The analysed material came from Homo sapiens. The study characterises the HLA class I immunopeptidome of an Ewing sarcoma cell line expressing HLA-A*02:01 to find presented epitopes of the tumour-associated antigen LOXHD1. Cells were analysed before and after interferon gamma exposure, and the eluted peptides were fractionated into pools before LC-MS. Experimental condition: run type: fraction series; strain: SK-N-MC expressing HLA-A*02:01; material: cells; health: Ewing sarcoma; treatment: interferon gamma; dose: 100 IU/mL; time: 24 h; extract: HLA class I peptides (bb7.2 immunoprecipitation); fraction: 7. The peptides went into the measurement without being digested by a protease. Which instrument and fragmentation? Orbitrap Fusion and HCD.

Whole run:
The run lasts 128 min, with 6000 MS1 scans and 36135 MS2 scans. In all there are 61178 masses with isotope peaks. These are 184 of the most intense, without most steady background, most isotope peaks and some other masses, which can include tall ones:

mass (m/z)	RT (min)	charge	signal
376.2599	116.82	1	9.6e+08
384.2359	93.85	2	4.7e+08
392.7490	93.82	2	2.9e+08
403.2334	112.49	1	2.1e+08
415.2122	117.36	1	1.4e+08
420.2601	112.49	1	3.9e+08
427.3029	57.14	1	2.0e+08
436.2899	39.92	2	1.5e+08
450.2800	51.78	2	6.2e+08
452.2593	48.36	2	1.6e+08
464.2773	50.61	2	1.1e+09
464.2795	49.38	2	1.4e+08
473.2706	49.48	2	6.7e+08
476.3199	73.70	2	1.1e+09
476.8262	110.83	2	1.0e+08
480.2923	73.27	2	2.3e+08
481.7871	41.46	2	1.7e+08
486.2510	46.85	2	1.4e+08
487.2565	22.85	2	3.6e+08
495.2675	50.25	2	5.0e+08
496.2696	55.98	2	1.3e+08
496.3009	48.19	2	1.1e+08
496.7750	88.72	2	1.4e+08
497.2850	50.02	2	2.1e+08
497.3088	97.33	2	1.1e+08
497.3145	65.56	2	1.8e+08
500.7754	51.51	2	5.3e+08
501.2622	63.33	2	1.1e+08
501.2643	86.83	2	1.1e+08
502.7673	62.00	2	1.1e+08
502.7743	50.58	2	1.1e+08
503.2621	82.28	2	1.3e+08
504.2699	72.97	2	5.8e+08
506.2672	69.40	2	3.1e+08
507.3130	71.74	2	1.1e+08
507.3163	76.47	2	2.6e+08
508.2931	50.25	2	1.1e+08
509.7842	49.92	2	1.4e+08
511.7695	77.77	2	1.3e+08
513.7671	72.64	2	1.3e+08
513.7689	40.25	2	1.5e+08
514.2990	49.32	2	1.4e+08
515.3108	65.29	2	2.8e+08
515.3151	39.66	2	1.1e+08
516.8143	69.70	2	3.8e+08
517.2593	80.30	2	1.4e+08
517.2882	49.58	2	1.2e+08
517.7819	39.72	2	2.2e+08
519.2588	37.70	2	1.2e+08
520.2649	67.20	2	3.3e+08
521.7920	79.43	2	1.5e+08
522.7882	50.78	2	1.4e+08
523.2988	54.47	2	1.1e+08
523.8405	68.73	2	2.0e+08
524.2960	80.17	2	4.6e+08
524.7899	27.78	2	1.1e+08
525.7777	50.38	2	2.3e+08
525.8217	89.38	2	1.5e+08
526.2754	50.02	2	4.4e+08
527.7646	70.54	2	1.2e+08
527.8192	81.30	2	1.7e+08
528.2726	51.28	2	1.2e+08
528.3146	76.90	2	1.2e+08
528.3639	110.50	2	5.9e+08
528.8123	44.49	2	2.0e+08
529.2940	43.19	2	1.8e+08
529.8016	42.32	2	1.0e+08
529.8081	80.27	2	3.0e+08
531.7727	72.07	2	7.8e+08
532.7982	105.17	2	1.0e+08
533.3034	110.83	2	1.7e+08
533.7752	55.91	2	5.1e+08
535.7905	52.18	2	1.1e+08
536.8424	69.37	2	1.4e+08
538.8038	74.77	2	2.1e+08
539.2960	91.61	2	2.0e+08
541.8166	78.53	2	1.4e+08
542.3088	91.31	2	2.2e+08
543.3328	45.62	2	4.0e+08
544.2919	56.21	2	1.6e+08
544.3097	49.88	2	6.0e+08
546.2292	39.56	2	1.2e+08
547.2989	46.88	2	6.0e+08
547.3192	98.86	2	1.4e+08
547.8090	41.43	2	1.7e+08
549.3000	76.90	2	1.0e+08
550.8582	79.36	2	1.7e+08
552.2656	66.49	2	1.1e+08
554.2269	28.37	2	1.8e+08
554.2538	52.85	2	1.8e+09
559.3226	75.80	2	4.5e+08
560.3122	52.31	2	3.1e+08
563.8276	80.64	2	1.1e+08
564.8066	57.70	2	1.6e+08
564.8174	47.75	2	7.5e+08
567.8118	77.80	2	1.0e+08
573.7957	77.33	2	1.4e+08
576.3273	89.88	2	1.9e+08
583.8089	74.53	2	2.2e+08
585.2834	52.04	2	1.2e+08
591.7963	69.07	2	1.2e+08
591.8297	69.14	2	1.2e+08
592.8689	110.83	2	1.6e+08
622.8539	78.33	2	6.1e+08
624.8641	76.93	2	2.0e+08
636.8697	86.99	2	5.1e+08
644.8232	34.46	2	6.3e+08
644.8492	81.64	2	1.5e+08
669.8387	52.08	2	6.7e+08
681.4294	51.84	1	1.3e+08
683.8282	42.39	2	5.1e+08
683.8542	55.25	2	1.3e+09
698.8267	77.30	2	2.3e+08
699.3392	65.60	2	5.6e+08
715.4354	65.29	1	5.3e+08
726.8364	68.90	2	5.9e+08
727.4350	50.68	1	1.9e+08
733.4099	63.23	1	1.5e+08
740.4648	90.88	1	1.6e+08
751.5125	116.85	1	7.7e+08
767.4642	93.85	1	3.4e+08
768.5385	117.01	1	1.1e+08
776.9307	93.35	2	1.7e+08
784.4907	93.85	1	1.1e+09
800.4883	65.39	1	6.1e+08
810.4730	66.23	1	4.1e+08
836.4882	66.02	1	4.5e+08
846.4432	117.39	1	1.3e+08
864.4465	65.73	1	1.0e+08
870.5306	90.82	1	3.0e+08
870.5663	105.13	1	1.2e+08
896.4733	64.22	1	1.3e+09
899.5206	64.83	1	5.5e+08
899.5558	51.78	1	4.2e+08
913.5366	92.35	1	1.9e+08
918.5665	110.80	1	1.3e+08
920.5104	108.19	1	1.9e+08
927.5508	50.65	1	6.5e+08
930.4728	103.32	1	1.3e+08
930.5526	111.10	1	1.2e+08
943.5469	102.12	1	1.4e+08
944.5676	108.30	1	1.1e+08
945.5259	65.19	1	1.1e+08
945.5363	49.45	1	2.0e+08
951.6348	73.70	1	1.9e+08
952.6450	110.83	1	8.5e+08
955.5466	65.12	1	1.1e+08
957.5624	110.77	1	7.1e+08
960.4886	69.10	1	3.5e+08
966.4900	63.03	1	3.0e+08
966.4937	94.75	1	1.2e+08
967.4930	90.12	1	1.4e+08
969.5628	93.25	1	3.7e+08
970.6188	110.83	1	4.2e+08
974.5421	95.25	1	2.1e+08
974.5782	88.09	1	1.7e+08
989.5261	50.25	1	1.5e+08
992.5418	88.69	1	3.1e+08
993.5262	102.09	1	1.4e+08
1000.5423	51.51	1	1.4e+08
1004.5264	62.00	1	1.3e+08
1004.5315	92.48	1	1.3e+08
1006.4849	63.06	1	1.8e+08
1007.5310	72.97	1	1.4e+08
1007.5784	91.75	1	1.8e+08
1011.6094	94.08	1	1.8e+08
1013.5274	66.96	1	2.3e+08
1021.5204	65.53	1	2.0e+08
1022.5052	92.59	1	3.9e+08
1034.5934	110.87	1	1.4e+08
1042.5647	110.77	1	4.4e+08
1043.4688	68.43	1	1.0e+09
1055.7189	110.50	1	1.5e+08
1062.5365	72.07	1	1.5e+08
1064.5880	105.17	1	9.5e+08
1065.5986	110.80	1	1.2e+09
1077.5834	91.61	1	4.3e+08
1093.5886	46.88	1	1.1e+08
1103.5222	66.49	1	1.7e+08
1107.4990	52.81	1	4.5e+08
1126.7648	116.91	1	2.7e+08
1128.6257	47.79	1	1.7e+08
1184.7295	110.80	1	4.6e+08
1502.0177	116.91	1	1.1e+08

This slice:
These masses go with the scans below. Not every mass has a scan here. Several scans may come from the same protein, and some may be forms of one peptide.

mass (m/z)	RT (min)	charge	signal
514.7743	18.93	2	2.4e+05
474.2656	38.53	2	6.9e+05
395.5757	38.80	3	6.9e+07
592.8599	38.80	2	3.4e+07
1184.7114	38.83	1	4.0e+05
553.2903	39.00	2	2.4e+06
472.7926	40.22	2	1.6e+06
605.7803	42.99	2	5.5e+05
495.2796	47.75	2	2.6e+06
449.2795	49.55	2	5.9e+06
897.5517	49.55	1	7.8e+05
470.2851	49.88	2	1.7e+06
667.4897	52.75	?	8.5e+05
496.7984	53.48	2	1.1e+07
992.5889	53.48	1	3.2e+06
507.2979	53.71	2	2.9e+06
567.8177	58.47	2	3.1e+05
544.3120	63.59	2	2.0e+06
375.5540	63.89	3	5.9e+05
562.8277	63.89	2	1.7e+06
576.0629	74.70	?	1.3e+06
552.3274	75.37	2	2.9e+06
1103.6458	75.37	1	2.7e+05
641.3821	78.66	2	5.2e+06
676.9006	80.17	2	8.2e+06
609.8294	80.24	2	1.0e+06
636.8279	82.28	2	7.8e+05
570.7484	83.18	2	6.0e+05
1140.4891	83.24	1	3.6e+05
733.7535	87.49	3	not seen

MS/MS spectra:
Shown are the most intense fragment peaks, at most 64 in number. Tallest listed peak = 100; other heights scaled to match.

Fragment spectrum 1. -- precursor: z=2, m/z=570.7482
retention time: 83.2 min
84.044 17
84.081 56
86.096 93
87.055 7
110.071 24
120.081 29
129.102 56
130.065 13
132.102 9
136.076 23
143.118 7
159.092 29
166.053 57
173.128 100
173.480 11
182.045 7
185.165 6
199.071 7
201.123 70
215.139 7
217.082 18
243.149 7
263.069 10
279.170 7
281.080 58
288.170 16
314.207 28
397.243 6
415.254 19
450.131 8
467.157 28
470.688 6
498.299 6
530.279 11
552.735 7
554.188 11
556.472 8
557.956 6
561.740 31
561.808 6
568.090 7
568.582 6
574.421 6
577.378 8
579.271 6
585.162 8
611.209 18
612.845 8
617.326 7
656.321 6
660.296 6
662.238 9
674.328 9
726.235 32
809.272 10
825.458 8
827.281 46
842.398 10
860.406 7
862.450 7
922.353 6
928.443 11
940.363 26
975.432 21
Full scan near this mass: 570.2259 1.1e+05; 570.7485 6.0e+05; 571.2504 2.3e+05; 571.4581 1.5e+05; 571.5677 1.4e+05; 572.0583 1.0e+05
Top hit: SLLTDGSWDM(ox) - near certain
Fragment matches: 86.096 (immonium L/I), 159.092 (immonium W), 166.053 (y1), 173.128 (a2), 201.123 (b2), 215.139 (int(LT)), 217.082 (y2-CH4SO), 263.069 (y2-H2O), 281.080 (y2), 314.207 (b3), 397.243 (b4-H2O), 415.254 (b4), 467.157 (y3), 530.279 (b5), 554.188 (y4), 561.740 (parent-H2O^2), 611.209 (y5), 656.321 (b7-H2O), 662.238 (y6-CH4SO), 674.328 (b7), 726.235 (y6), 809.272 (y7-H2O), 827.281 (y7), 842.398 (b8-H2O), 860.406 (b8), 922.353 (y8-H2O), 940.363 (y8), 975.432 (b9)

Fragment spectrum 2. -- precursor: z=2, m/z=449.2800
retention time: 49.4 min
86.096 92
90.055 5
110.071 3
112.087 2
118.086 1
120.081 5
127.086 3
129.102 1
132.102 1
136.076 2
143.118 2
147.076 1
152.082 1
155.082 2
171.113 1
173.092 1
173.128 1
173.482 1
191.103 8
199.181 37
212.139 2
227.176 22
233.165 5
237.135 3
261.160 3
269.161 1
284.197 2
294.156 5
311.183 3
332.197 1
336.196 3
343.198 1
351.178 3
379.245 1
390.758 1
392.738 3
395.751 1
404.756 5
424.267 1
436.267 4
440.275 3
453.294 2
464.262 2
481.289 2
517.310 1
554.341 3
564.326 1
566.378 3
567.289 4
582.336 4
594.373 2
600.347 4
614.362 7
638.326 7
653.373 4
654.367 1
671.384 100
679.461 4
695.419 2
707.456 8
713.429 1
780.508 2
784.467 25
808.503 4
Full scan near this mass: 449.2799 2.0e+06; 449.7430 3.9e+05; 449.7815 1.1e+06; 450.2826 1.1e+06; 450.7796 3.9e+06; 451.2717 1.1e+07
Top hit: ILGPRGLTA - near certain
Fragment matches: 86.096 (immonium L/I), 90.055 (y1), 112.087 (immonium R-NH3), 127.086 (int(GP-CO)), 143.118 (int(LG-CO)), 155.082 (int(GP)), 171.113 (int(LG)), 173.092 (y2-H2O), 191.103 (y2), 199.181 (a2), 227.176 (b2), 284.197 (b3), 311.183 (int(GPR)), 336.196 (y7^2), 343.198 (y4-H2O), 392.738 (y8^2), 395.751 (b8-H2O^2), 404.756 (b8^2), 424.267 (int(LGPR)), 440.275 (parent-H2O^2), 517.310 (y5), 566.378 (a6), 594.373 (b6), 614.362 (y6), 653.373 (y7-H2O), 671.384 (y7), 679.461 (a7), 707.456 (b7), 780.508 (a8), 784.467 (y8), 808.503 (b8)

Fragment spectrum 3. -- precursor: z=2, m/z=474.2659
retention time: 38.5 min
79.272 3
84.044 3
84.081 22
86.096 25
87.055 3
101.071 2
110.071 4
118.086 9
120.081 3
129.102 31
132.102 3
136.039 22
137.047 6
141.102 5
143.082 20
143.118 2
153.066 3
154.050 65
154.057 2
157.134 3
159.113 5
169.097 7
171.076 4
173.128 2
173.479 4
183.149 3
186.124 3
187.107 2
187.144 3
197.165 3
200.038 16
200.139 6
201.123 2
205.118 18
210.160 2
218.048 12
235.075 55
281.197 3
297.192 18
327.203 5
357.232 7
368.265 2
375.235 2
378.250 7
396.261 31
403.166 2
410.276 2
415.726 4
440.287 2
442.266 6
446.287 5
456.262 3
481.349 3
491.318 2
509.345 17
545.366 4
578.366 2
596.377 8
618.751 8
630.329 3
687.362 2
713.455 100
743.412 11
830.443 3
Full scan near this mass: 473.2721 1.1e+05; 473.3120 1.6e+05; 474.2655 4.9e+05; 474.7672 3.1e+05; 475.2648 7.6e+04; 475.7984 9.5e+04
Top hit: SM(ox)PAKVISV - near certain
Fragment matches: 84.081 (immonium K-NH3), 86.096 (immonium L/I), 118.086 (y1), 171.076 (b2-CH4SO), 187.107 (y2-H2O), 205.118 (y2), 235.075 (b2), 297.192 (int(PAK)), 357.232 (y7^2), 396.261 (int(PAKV)), 403.166 (b4), 415.726 (b8^2), 442.266 (parent-CH4SO^2), 509.345 (int(PAKVI)), 545.366 (y5), 596.377 (int(PAKVIS)), 630.329 (b6), 713.455 (y7), 743.412 (b7), 830.443 (b8)

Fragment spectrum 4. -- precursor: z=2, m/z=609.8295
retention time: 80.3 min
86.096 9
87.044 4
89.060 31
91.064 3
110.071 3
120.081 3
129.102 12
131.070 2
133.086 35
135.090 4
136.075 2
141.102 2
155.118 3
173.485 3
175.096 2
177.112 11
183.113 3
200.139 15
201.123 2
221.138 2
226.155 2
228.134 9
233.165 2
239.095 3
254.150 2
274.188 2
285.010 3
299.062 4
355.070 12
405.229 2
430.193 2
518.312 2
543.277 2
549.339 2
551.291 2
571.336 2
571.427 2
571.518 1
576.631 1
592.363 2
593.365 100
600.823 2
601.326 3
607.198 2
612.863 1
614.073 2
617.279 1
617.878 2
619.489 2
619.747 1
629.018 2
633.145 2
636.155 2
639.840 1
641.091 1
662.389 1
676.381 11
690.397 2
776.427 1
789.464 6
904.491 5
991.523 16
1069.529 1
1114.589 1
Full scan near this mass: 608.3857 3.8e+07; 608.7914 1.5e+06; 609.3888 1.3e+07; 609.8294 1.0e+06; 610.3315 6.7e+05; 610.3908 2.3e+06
Top hit: NLSDIGTIMRV - near certain
Fragment matches: 86.096 (immonium L/I), 200.139 (a2), 228.134 (b2), 274.188 (y2), 405.229 (y3), 430.193 (b4), 518.312 (y4), 543.277 (b5), 551.291 (b10^2), 600.823 (parent-H2O^2), 601.326 (parent-H2O^2+i), 676.381 (y6), 789.464 (y7), 904.491 (y8), 991.523 (y9)

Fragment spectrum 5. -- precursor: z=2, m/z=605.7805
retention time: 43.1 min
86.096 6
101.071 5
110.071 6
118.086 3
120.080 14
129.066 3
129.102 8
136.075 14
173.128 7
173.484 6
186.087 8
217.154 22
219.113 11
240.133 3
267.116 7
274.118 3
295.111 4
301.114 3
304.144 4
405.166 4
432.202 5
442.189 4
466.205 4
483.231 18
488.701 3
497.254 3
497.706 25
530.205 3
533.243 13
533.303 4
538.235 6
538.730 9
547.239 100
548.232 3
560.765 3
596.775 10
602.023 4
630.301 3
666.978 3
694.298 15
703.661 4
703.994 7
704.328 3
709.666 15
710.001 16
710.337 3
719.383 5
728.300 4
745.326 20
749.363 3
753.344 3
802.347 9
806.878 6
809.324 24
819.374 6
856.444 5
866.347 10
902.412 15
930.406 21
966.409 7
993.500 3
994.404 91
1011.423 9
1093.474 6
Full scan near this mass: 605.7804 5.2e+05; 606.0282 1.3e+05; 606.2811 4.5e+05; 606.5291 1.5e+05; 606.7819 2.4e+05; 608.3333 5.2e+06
Top hit: RM(ox)QDFDGQVV - near certain
Fragment matches: 101.071 (immonium Q), 118.086 (y1), 120.080 (immonium F), 186.087 (int(GQ)), 217.154 (y2), 301.114 (int(DGQ)), 304.144 (b2), 405.166 (b6^2), 432.202 (b3), 483.231 (b4-CH4SO), 488.701 (b8-H2O^2), 497.706 (b8^2), 530.205 (b4-NH3), 538.235 (b9-H2O^2), 538.730 (b9-NH3^2), 596.775 (parent-H2O^2), 630.301 (b5-CH4SO), 694.298 (b5), 745.326 (b6-CH4SO), 802.347 (b7-CH4SO), 809.324 (b6), 866.347 (b7), 930.406 (b8-CH4SO), 966.409 (a8), 994.404 (b8), 1093.474 (b9)

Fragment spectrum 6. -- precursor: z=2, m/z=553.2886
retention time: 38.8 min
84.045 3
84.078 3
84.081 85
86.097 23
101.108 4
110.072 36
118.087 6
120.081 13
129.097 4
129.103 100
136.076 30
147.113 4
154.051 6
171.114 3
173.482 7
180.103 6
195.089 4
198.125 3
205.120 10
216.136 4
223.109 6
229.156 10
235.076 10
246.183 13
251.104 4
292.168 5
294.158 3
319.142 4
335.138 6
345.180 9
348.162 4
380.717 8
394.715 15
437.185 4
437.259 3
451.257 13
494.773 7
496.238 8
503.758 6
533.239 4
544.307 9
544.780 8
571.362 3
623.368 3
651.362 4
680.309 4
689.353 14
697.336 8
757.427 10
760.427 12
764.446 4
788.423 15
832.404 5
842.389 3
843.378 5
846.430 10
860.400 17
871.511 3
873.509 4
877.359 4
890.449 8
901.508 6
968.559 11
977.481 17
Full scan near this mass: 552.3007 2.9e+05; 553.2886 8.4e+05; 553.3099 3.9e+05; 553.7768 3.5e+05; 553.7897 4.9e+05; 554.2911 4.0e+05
Top hit: KSYGNFYKV - very likely
Fragment matches: 84.081 (immonium K-NH3), 101.108 (a1), 118.087 (y1), 120.081 (immonium F), 136.076 (immonium Y), 198.125 (b2-H2O), 216.136 (b2), 229.156 (y2-NH3), 246.183 (y2), 319.142 (int(GNF)), 335.138 (int(YGN)), 533.239 (b5-NH3), 544.780 (parent-NH3^2), 680.309 (b6-NH3), 697.336 (b6), 832.404 (a7), 842.389 (b7-H2O), 843.378 (b7-NH3), 860.400 (b7), 890.449 (y7), 977.481 (y8)

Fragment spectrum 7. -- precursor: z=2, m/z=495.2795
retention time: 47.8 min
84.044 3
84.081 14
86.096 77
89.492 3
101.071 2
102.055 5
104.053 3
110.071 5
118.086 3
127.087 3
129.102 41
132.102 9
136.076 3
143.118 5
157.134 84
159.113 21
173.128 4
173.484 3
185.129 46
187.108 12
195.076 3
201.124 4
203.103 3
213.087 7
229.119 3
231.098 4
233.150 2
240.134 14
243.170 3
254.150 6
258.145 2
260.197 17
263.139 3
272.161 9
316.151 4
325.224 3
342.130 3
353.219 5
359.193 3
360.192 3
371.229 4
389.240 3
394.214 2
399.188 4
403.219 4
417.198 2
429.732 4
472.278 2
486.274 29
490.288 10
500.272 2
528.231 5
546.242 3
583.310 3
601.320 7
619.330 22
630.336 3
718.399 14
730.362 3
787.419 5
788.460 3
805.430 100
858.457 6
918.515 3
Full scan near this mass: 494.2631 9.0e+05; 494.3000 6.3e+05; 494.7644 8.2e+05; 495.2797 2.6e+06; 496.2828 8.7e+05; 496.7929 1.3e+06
Top hit: ALSVETEKL - near certain
Fragment matches: 84.044 (immonium E-H2O), 84.081 (immonium K-NH3), 86.096 (immonium L/I), 102.055 (immonium E), 132.102 (y1), 157.134 (a2), 159.113 (int(SV-CO)), 173.128 (int(LS-CO)), 185.129 (b2), 187.108 (int(SV)), 201.124 (int(LS)), 203.103 (int(ET-CO)), 213.087 (int(ET-H2O)), 229.119 (int(VE)), 231.098 (int(ET)), 240.134 (int(EK-H2O)), 243.170 (y2-NH3), 254.150 (b3-H2O), 258.145 (int(EK)), 260.197 (y2), 272.161 (b3), 316.151 (int(SVE)), 353.219 (b4-H2O), 359.193 (int(TEK)), 371.229 (b4), 389.240 (y3), 394.214 (y7-H2O^2), 403.219 (y7^2), 417.198 (int(SVET)), 429.732 (b8^2), 472.278 (y4-H2O), 486.274 (parent-H2O^2), 490.288 (y4), 500.272 (b5), 583.310 (b6-H2O), 601.320 (b6), 619.330 (y5), 718.399 (y6), 730.362 (b7), 787.419 (y7-H2O), 805.430 (y7), 858.457 (b8), 918.515 (y8)

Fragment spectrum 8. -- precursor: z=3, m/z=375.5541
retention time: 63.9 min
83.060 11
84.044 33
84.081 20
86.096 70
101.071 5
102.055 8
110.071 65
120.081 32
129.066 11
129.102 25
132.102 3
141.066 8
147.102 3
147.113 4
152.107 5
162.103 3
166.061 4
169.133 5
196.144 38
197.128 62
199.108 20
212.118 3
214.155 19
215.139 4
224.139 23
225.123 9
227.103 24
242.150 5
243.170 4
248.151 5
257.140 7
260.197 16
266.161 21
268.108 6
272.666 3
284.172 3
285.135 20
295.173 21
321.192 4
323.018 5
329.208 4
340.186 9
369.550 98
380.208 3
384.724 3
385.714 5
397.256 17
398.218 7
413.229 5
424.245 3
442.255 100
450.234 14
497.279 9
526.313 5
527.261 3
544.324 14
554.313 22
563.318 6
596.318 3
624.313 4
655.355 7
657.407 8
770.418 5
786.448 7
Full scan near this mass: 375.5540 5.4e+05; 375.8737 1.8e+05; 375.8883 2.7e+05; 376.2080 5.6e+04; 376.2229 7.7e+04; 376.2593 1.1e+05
Top hit: QLPELFHKI - near certain
Fragment matches: 84.044 (immonium E-H2O), 84.081 (immonium K-NH3), 86.096 (immonium L/I), 101.071 (a1), 102.055 (immonium E), 110.071 (immonium H), 120.081 (immonium F), 132.102 (y1), 199.108 (int(PE-CO)), 214.155 (a2), 224.139 (b2-H2O), 225.123 (b2-NH3), 227.103 (int(PE)), 242.150 (b2), 243.170 (y2-NH3), 257.140 (int(FH-CO)), 260.197 (y2), 266.161 (int(HK)), 272.666 (y4^2), 285.135 (int(FH)), 295.173 (y7^3), 321.192 (b3-H2O), 329.208 (y5^2), 340.186 (int(LPE)), 369.550 (parent-H2O^3), 384.724 (y6-H2O^2), 397.256 (y3), 398.218 (int(LFH)), 413.229 (int(FHK)), 442.255 (y7^2), 450.234 (b4-H2O), 497.279 (b8^2), 526.313 (y4-H2O), 527.261 (int(ELFH)), 544.324 (y4), 563.318 (b5-H2O), 624.313 (int(PELFH)), 657.407 (y5), 786.448 (y6)

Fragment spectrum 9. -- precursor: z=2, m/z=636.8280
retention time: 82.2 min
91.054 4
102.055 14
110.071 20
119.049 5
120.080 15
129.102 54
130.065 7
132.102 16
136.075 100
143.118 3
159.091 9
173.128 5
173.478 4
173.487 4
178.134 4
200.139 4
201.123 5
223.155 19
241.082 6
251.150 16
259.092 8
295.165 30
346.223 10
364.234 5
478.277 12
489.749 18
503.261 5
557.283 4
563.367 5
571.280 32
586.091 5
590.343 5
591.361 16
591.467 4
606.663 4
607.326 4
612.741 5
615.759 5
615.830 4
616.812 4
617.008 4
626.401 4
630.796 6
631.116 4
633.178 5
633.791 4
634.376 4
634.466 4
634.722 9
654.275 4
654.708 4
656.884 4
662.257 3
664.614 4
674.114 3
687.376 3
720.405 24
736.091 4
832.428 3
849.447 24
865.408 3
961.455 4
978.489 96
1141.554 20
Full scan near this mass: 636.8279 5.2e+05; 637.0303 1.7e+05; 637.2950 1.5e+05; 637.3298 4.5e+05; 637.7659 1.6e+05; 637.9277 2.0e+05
Top hit: HILNLEEEYL - near certain
Fragment matches: 102.055 (immonium E), 110.071 (immonium H), 132.102 (y1), 136.075 (immonium Y), 223.155 (a2), 241.082 (int(EE-H2O)), 251.150 (b2), 259.092 (int(EE)), 295.165 (y2), 346.223 (b3-H2O), 364.234 (b3), 478.277 (b4), 489.749 (b8^2), 563.367 (a5), 571.280 (b9^2), 591.361 (b5), 720.405 (b6), 832.428 (b7-NH3), 849.447 (b7), 961.455 (b8-NH3), 978.489 (b8), 1141.554 (b9)

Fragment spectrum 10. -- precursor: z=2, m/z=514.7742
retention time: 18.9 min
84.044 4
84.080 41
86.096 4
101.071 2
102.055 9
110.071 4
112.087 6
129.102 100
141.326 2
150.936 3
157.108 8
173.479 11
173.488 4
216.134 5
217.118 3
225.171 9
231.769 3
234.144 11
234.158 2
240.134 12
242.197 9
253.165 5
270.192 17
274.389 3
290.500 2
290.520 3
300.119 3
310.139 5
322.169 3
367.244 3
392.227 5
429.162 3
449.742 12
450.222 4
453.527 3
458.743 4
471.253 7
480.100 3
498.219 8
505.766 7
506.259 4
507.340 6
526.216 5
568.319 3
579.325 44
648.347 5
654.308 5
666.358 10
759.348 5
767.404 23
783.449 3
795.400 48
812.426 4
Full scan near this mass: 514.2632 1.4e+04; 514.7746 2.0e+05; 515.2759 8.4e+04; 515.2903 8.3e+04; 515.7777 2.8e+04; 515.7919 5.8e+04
Top hit: RIPPDSEKS - very likely
Fragment matches: 84.044 (immonium E-H2O), 84.080 (immonium K-NH3), 86.096 (immonium L/I), 102.055 (immonium E), 112.087 (immonium R-NH3), 216.134 (y2-H2O), 217.118 (y2-NH3), 234.144 (y2), 242.197 (a2), 253.165 (b2-NH3), 270.192 (b2), 300.119 (int(PDS)), 310.139 (int(PPD)), 367.244 (b3), 429.162 (int(PDSE)), 450.222 (y4), 505.766 (parent-H2O^2), 506.259 (parent-NH3^2), 526.216 (int(PPDSE)), 579.325 (b5), 648.347 (b6-H2O), 654.308 (int(PPDSEK)), 666.358 (b6), 759.348 (y7), 767.404 (a7), 795.400 (b7)

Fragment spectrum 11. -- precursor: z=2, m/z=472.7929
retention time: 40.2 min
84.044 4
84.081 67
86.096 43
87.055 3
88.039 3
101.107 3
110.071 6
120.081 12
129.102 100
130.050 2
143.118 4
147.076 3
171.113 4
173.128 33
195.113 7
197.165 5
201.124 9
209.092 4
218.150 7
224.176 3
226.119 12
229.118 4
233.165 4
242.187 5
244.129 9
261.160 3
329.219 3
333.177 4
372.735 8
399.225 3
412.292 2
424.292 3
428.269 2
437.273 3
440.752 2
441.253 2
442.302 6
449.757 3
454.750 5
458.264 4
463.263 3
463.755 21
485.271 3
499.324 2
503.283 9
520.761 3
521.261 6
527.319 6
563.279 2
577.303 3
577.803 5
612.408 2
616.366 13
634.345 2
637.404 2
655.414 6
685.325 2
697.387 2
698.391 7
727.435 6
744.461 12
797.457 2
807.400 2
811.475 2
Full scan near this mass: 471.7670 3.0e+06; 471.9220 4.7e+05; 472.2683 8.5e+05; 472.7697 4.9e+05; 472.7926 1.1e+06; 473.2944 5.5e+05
Top hit: SLKLGLDKA - near certain
Fragment matches: 84.081 (immonium K-NH3), 86.096 (immonium L/I), 88.039 (immonium D), 101.107 (immonium K), 173.128 (a2), 201.124 (b2), 218.150 (y2), 329.219 (b3), 333.177 (y3), 372.735 (y7^2), 399.225 (int(LGLD)), 412.292 (int(LKLG)), 424.292 (b4-H2O), 428.269 (b8^2), 442.302 (b4), 485.271 (y5-H2O), 499.324 (b5), 503.283 (y5), 612.408 (b6), 616.366 (y6), 727.435 (b7), 744.461 (y7)

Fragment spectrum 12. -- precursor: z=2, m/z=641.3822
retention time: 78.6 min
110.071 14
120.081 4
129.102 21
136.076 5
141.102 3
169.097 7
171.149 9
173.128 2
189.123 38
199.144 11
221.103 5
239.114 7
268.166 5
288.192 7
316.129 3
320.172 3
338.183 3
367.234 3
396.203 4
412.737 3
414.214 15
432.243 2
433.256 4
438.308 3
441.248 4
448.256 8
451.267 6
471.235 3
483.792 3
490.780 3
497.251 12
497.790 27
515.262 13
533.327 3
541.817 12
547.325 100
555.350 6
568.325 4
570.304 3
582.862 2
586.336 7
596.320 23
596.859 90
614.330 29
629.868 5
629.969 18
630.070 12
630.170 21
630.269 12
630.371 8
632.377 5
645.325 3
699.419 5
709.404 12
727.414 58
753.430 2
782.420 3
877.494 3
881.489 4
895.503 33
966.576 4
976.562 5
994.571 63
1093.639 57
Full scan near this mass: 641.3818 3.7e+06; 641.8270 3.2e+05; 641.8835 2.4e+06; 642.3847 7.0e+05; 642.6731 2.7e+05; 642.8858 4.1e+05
Top hit: YLHTVIPAVVVA - near certain
Fragment matches: 110.071 (immonium H), 136.076 (immonium Y), 141.102 (int(PA-CO)), 169.097 (int(PA)), 171.149 (int(VV-CO)), 189.123 (y2), 199.144 (int(VV)), 221.103 (int(HT-H2O)), 239.114 (int(HT)), 268.166 (int(PAV)), 288.192 (y3), 320.172 (int(HTV-H2O)), 338.183 (int(HTV)), 367.234 (int(PAVV)), 396.203 (b3-H2O), 412.737 (b7^2), 414.214 (b3), 448.256 (b8^2), 451.267 (int(LHTV)), 497.251 (b4-H2O), 497.790 (b9^2), 515.262 (b4), 547.325 (b10^2), 555.350 (y6), 586.336 (a5), 596.320 (b5-H2O), 596.859 (b11^2), 614.330 (b5), 632.377 (parent-H2O^2), 699.419 (a6), 709.404 (b6-H2O), 727.414 (b6), 877.494 (b8-H2O), 895.503 (b8), 966.576 (a9), 976.562 (b9-H2O), 994.571 (b9), 1093.639 (b10)

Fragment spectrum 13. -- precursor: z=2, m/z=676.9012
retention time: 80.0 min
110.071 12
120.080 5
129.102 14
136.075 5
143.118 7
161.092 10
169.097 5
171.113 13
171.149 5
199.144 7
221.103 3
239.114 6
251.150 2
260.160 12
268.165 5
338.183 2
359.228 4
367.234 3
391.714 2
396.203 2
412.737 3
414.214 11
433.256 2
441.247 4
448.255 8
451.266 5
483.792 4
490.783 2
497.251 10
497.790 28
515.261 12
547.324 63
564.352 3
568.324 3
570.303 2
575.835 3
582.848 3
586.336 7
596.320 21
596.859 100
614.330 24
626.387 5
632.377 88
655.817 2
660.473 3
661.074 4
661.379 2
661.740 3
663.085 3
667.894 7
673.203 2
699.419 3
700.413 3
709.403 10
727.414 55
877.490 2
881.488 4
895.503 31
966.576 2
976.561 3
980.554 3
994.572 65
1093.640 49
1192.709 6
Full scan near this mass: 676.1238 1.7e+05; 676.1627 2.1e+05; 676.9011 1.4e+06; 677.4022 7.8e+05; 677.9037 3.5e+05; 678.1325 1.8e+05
Compared with scan 12, the neutral mass is about 71.04 Da heavier. Shared peaks include scan 12's b7^2, b8, b8^2, b9, b9^2, b10, b10^2 and b11^2. Shifted by that mass: that scan's y2 to 260.160 (y3 here), y3 to 359.228 (y4 here), y6 to 626.387 (y7 here).
Top hit: YLHTVIPAVVVAA - near certain
Fragment matches: 110.071 (immonium H), 136.075 (immonium Y), 143.118 (int(AV-CO)), 161.092 (y2), 169.097 (int(PA)), 171.113 (int(AV)), 171.149 (int(VV-CO)), 199.144 (int(VV)), 221.103 (int(HT-H2O)), 239.114 (int(HT)), 251.150 (int(LH)), 260.160 (y3), 268.165 (int(PAV)), 338.183 (int(HTV)), 359.228 (y4), 367.234 (int(PAVV)), 396.203 (b3-H2O), 412.737 (b7^2), 414.214 (b3), 448.255 (b8^2), 451.266 (int(LHTV)), 497.251 (b4-H2O), 497.790 (b9^2), 515.261 (b4), 547.324 (b10^2), 586.336 (a5), 596.320 (b5-H2O), 596.859 (b11^2), 614.330 (b5), 626.387 (y7), 632.377 (b12^2), 667.894 (parent-H2O^2), 699.419 (a6), 709.403 (b6-H2O), 727.414 (b6), 877.490 (b8-H2O), 895.503 (b8), 966.576 (a9), 976.561 (b9-H2O), 994.572 (b9), 1093.640 (b10), 1192.709 (b11)

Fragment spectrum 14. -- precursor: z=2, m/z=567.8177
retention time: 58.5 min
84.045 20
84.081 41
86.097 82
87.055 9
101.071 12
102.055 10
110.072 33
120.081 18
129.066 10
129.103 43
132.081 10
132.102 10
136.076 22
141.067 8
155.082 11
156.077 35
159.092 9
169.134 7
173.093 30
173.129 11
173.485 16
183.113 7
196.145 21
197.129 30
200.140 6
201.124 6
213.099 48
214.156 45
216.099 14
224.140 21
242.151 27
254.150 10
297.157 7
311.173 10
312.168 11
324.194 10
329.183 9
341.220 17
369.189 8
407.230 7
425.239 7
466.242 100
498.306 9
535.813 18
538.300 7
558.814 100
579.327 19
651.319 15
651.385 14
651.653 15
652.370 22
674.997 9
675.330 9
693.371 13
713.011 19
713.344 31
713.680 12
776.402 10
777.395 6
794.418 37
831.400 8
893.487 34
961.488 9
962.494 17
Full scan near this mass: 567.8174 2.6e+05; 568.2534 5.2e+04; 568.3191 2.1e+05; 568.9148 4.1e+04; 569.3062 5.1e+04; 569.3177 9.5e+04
Top hit: QLVTNLPGVGH - near certain
Fragment matches: 84.045 (immonium Q-NH3), 86.097 (immonium L/I), 87.055 (immonium N), 101.071 (a1), 110.072 (immonium H), 155.082 (int(PG)), 156.077 (y1), 173.129 (int(VT-CO)), 183.113 (int(VT-H2O)), 201.124 (int(VT)), 213.099 (y2), 214.156 (a2), 216.099 (int(TN)), 224.140 (b2-H2O), 242.151 (b2), 254.150 (int(PGV)), 311.173 (int(PGVG)), 312.168 (y3), 324.194 (b3-NH3), 329.183 (int(TNL)), 341.220 (b3), 369.189 (y4), 425.239 (b4-NH3), 466.242 (y5), 538.300 (b5-H2O), 558.814 (parent-H2O^2), 579.327 (y6), 651.385 (b6-H2O), 652.370 (b6-NH3), 693.371 (y7), 776.402 (y8-H2O), 777.395 (y8-NH3), 794.418 (y8), 893.487 (y9)

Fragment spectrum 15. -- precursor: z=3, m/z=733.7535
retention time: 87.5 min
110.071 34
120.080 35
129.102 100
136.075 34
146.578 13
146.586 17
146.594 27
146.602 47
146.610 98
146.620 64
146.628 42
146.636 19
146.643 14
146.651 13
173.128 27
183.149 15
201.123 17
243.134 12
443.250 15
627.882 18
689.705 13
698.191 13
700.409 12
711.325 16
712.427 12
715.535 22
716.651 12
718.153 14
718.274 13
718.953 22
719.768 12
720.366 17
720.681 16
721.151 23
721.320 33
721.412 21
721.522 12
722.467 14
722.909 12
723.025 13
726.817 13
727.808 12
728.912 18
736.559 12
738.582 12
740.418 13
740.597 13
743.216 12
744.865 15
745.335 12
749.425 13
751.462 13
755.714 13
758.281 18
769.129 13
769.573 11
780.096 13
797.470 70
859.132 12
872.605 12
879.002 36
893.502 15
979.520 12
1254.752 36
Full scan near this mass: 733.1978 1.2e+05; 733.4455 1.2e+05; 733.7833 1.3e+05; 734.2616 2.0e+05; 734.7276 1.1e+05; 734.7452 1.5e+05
Top hit: SILEYPIEPSGVLGAVATKVR - toss-up
Fragment matches: 136.075 (immonium Y), 173.128 (a2), 201.123 (b2), 443.250 (b4), 627.882 (y13^2), 797.470 (y16^2), 879.002 (y17^2), 1254.752 (y13)

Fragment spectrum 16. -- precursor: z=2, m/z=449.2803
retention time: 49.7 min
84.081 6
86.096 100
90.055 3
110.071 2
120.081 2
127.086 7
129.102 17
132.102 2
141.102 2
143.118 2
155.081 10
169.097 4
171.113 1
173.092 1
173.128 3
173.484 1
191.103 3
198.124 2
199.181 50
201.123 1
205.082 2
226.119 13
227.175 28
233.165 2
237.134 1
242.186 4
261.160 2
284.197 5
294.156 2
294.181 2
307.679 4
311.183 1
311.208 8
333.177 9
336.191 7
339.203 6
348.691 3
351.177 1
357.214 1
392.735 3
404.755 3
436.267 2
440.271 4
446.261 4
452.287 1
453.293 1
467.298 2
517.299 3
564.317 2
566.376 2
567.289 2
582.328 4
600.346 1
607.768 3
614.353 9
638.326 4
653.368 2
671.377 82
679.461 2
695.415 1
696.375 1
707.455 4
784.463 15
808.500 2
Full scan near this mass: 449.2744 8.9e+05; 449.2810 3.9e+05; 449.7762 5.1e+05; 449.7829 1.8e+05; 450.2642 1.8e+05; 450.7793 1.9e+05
The same precursor as scan 2 and at about the same time. The peaks in common include scan 2's b8^2, y1, y2, y6, y7, y7^2, y8 and y8^2.
Top hit: ILGPRGLTA - very likely; LLGPGTRLA - long shot
Fragment matches, assuming the first: 86.096 (immonium L/I), 90.055 (y1), 127.086 (int(GP-CO)), 143.118 (int(LG-CO)), 155.081 (int(GP)), 171.113 (int(LG)), 173.092 (y2-H2O), 191.103 (y2), 199.181 (a2), 227.175 (b2), 284.197 (b3), 307.679 (y6^2), 311.183 (int(GPR)), 336.191 (y7^2), 392.735 (y8^2), 404.755 (b8^2), 440.271 (parent-H2O^2), 614.353 (y6), 653.368 (y7-H2O), 671.377 (y7), 679.461 (a7), 707.455 (b7), 784.463 (y8), 808.500 (b8)

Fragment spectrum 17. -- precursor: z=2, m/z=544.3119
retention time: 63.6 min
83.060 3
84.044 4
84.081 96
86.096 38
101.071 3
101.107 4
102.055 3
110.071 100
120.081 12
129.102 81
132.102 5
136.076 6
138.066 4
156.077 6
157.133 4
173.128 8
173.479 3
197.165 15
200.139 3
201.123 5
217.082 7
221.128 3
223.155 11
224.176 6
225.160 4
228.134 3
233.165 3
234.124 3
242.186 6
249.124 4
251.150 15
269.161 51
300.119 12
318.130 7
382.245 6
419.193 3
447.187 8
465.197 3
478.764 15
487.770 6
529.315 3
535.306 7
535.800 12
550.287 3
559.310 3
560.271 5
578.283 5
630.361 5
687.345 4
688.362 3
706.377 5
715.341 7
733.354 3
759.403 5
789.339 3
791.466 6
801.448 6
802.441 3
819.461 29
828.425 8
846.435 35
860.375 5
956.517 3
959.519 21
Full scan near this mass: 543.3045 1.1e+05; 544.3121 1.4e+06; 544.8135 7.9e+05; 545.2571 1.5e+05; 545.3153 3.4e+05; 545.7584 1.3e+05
Top hit: KLSETFLHI - near certain
Fragment matches: 84.044 (immonium E-H2O), 84.081 (immonium K-NH3), 86.096 (immonium L/I), 101.107 (a1), 102.055 (immonium E), 110.071 (immonium H), 120.081 (immonium F), 132.102 (y1), 173.128 (int(LS-CO)), 201.123 (int(LS)), 217.082 (int(SE)), 221.128 (int(TF-CO)), 224.176 (b2-H2O), 225.160 (b2-NH3), 242.186 (b2), 249.124 (int(TF)), 251.150 (y2-H2O), 269.161 (y2), 300.119 (int(SET-H2O)), 318.130 (int(SET)), 382.245 (y3), 465.197 (int(SETF)), 478.764 (b8^2), 529.315 (y4), 535.306 (parent-H2O^2), 535.800 (parent-NH3^2), 559.310 (b5), 630.361 (y5), 688.362 (b6-H2O), 706.377 (b6), 759.403 (y6), 791.466 (a7), 801.448 (b7-H2O), 802.441 (b7-NH3), 819.461 (b7), 828.425 (y7-H2O), 846.435 (y7), 956.517 (b8), 959.519 (y8)

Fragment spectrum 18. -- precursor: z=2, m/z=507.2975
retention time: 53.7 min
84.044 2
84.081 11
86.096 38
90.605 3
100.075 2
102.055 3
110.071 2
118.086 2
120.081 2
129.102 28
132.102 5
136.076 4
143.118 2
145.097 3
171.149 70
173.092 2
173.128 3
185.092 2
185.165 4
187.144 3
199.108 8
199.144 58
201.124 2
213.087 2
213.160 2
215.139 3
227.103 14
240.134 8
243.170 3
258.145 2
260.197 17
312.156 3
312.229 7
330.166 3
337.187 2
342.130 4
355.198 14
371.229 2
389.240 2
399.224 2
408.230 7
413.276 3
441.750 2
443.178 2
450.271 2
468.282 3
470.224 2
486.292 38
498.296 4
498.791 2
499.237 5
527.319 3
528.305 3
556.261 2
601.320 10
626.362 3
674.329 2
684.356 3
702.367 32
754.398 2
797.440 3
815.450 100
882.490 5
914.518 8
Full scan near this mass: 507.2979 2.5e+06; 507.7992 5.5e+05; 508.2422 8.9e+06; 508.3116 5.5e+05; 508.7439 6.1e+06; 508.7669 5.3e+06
Top hit: VVITDPEKL - near certain
Fragment matches: 84.044 (immonium E-H2O), 84.081 (immonium K-NH3), 86.096 (immonium L/I), 102.055 (immonium E), 132.102 (y1), 171.149 (a2), 185.092 (int(DP-CO)), 185.165 (int(VI-CO)), 187.144 (int(IT-CO)), 199.108 (int(PE-CO)), 199.144 (b2), 213.087 (int(DP)), 213.160 (int(VI)), 215.139 (int(IT)), 227.103 (int(PE)), 240.134 (int(EK-H2O)), 243.170 (y2-NH3), 258.145 (int(EK)), 260.197 (y2), 312.156 (int(ITD-H2O)), 312.229 (b3), 330.166 (int(ITD)), 337.187 (int(PEK-H2O)), 342.130 (int(DPE)), 355.198 (int(PEK)), 371.229 (y3-H2O), 389.240 (y3), 399.224 (y7-H2O^2), 408.230 (y7^2), 413.276 (b4), 441.750 (b8^2), 443.178 (int(TDPE)), 468.282 (y4-H2O), 470.224 (int(DPEK)), 486.292 (y4), 498.296 (parent-H2O^2), 528.305 (b5), 601.320 (y5), 684.356 (y6-H2O), 702.367 (y6), 754.398 (b7), 797.440 (y7-H2O), 815.450 (y7), 882.490 (b8), 914.518 (y8)

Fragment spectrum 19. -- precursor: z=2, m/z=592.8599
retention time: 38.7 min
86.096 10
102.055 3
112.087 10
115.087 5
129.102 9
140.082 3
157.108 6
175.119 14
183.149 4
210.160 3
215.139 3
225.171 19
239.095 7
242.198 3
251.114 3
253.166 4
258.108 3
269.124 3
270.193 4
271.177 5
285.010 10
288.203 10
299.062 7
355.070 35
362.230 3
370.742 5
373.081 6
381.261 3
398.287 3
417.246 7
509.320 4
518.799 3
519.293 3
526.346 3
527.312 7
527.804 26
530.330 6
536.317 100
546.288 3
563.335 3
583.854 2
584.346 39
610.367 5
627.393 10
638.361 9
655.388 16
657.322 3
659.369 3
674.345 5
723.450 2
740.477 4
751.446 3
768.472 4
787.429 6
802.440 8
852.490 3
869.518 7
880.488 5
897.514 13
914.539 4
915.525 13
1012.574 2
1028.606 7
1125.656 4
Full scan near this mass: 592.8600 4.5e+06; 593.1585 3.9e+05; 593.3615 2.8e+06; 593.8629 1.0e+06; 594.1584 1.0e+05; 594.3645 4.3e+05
Top hit: none found

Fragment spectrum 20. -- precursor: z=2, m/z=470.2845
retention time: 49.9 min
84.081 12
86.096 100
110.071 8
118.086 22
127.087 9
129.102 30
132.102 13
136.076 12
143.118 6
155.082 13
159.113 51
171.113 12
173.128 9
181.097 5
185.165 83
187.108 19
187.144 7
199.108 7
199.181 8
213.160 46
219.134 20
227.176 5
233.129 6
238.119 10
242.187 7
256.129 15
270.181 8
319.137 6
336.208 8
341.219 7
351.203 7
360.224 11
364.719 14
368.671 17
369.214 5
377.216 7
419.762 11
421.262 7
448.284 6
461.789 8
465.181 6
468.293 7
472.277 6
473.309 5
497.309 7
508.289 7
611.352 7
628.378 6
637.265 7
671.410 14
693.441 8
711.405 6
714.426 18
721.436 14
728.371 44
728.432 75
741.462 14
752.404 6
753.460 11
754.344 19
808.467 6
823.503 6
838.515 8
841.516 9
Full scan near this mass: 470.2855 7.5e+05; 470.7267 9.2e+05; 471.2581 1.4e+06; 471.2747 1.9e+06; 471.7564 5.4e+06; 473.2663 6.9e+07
Top hit: TPLRPGVSI - very likely
Fragment matches: 86.096 (immonium L/I), 132.102 (y1), 171.113 (a2), 181.097 (b2-H2O), 199.108 (b2), 219.134 (y2), 419.762 (y8^2), 468.293 (b4), 472.277 (y5), 611.352 (y6-NH3), 628.378 (y6), 693.441 (a7), 721.436 (b7), 741.462 (y7), 808.467 (b8), 838.515 (y8)
Likely also present: VLGPTLKNV [z=2] - 118.086 (y1), 213.160 (b2), 270.181 (b3), 360.224 (y3), 473.309 (y4), 671.410 (y6), 728.432 (y7), 823.503 (b8), 841.516 (y8)

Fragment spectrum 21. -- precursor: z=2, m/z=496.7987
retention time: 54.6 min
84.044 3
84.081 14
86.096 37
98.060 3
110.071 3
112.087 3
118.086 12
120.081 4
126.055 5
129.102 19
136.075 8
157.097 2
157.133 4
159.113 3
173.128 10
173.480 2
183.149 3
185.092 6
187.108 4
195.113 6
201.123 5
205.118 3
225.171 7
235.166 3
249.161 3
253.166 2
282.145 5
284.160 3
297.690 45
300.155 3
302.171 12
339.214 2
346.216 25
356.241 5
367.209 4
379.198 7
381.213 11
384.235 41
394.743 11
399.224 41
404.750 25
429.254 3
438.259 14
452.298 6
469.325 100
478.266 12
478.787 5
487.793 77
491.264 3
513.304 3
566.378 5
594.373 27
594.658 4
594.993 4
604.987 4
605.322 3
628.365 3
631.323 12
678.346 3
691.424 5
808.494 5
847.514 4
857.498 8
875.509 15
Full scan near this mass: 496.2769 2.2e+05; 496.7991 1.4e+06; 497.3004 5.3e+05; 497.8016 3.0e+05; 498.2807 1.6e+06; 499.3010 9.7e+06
Top hit: RINIPPPSV - near certain
Fragment matches: 86.096 (immonium L/I), 112.087 (immonium R-NH3), 118.086 (y1), 157.097 (int(PS-CO)), 185.092 (int(PS)), 187.108 (y2-H2O), 195.113 (int(PP)), 205.118 (y2), 249.161 (b4^2), 253.166 (b2-NH3), 282.145 (int(PPS)), 284.160 (y3-H2O), 297.690 (b5^2), 302.171 (y3), 346.216 (b6^2), 356.241 (a3), 367.209 (b3-NH3), 379.198 (int(PPPS)), 381.213 (y4-H2O), 384.235 (b3), 394.743 (b7^2), 399.224 (y4), 429.254 (b8-H2O^2), 438.259 (b8^2), 478.266 (y5-H2O), 487.793 (parent-H2O^2), 566.378 (a5), 594.373 (b5), 691.424 (b6), 847.514 (a8), 857.498 (b8-H2O), 875.509 (b8)

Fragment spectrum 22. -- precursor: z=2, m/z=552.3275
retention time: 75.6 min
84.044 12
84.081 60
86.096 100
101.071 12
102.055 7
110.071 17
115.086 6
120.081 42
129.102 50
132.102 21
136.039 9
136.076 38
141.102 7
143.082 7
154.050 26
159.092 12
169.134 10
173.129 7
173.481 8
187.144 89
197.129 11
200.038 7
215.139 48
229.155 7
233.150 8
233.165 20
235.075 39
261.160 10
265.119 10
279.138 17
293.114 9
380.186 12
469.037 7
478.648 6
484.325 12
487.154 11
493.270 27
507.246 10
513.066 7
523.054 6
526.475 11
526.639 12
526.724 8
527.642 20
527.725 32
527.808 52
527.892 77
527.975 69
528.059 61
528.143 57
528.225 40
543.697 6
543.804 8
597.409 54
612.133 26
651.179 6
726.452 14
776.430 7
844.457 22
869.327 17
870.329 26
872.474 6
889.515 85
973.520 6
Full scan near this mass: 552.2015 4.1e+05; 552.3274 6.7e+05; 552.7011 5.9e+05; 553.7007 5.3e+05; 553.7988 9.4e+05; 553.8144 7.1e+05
Top hit: TIYEPVIRL - near certain
Fragment matches: 84.044 (immonium E-H2O), 86.096 (immonium L/I), 102.055 (immonium E), 132.102 (y1), 136.076 (immonium Y), 187.144 (a2), 197.129 (b2-H2O), 215.139 (b2), 507.246 (b4), 597.409 (y5), 726.452 (y6), 889.515 (y7)

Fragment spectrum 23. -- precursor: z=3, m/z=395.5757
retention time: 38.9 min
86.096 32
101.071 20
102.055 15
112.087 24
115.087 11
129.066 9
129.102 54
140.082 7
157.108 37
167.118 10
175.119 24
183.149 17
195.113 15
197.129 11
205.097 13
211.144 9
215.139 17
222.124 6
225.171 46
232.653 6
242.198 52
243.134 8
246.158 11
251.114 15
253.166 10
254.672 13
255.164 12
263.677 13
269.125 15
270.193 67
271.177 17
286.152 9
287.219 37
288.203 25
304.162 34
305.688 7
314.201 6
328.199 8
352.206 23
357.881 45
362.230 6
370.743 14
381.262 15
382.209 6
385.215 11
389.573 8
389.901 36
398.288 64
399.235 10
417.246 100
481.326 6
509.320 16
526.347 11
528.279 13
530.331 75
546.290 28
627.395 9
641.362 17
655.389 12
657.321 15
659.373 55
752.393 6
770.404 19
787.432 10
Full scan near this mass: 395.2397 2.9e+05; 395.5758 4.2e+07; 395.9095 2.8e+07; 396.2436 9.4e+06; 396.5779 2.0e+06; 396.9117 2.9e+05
Top hit: RLKQEIERL - near certain
Fragment matches: 86.096 (immonium L/I), 101.071 (immonium Q), 102.055 (immonium E), 112.087 (immonium R-NH3), 215.139 (int(EI-CO)), 242.198 (a2), 243.134 (int(EI)), 253.166 (b2-NH3), 254.672 (b4-H2O^2), 255.164 (b4-NH3^2), 263.677 (b4^2), 270.193 (b2), 271.177 (y2-NH3), 286.152 (int(ER)), 288.203 (y2), 328.199 (b5^2), 381.262 (b3-NH3), 385.215 (y6-H2O^2), 389.573 (parent-H2O^3), 389.901 (parent-NH3^3), 398.288 (b3), 399.235 (y3-H2O), 417.246 (y3), 509.320 (b4-NH3), 526.347 (b4), 528.279 (int(EIER)), 530.331 (y4), 627.395 (a5), 641.362 (y5-H2O), 655.389 (b5), 659.373 (y5), 770.404 (y6-NH3), 787.432 (y6)

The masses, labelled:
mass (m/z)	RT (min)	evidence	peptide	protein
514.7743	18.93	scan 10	RIPPDSEKS	HDLBP
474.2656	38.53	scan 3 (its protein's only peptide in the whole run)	SM(ox)PAKVISV	EIF4ENIF1 (rests on one peptide)
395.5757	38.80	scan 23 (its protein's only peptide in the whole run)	RLKQEIERL	DDIT3 (rests on one peptide)
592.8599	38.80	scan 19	unlabelled	-
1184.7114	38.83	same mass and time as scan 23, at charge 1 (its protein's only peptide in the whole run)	RLKQEIERL	DDIT3 (rests on one peptide)
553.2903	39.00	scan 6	KSYGNFYKV	ERI1
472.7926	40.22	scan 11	SLKLGLDKA	CHD8 (or a close relative)
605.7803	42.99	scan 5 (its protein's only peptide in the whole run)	RM(ox)QDFDGQVV	RCC1L (rests on one peptide)
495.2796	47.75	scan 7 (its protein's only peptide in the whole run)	ALSVETEKL	RO60 (rests on one peptide)
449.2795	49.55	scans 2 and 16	ILGPRGLTA	QKI
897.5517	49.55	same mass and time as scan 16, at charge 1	ILGPRGLTA	QKI
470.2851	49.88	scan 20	TPLRPGVSI	CHD8
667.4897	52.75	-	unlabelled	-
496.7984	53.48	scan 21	RINIPPPSV	HDLBP
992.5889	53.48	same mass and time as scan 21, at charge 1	RINIPPPSV	HDLBP
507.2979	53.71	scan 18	VVITDPEKL	TCP1
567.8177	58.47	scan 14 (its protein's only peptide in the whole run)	QLVTNLPGVGH	REV1 (rests on one peptide)
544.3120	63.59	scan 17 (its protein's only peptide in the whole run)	KLSETFLHI	STARD13 (rests on one peptide)
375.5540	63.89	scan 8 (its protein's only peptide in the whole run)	QLPELFHKI	KCNAB2 (rests on one peptide)
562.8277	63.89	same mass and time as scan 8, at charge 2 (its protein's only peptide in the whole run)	QLPELFHKI	KCNAB2 (rests on one peptide)
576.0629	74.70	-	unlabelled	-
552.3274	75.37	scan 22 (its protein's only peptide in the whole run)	TIYEPVIRL	LYST (rests on one peptide)
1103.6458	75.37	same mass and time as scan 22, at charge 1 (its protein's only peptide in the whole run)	TIYEPVIRL	LYST (rests on one peptide)
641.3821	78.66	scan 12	YLHTVIPAVVVA	DAG1
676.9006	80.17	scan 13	YLHTVIPAVVVAA	DAG1
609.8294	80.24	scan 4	NLSDIGTIMRV	DOT1L
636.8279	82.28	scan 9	HILNLEEEYL	HDLBP
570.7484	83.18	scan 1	SLLTDGSWDM(ox)	ERI1
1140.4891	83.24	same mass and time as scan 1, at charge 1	SLLTDGSWDM(ox)	ERI1
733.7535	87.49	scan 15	SILEYPIEPSGVLGAVATKVR (uncertain)	QKI, if the peptide is right

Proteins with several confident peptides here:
- Scans 1 and 6: 2 peptides of 3'-5' exoribonuclease 1 (ERI1, Q8IV48). These scans cover residues 226-235 and 262-270 of its 349 residues.
- Scans 9, 10 and 21: 3 peptides of Vigilin (HDLBP, Q00341). These scans cover residues 255-263, 470-478 and 1189-1198 of its 1268 residues.
- Scans 11 and 20: 2 peptides of Chromodomain-helicase-DNA-binding protein 8 (CHD8, Q9HCK8). These scans cover residues 209-217 and 1272-1280 of its 2581 residues. 1 of the peptides could also come from a close relative.
- Scans 12 and 13: 2 peptides of Dystroglycan 1 (DAG1, Q14118). These scans cover residues 750-762 of its 895 residues.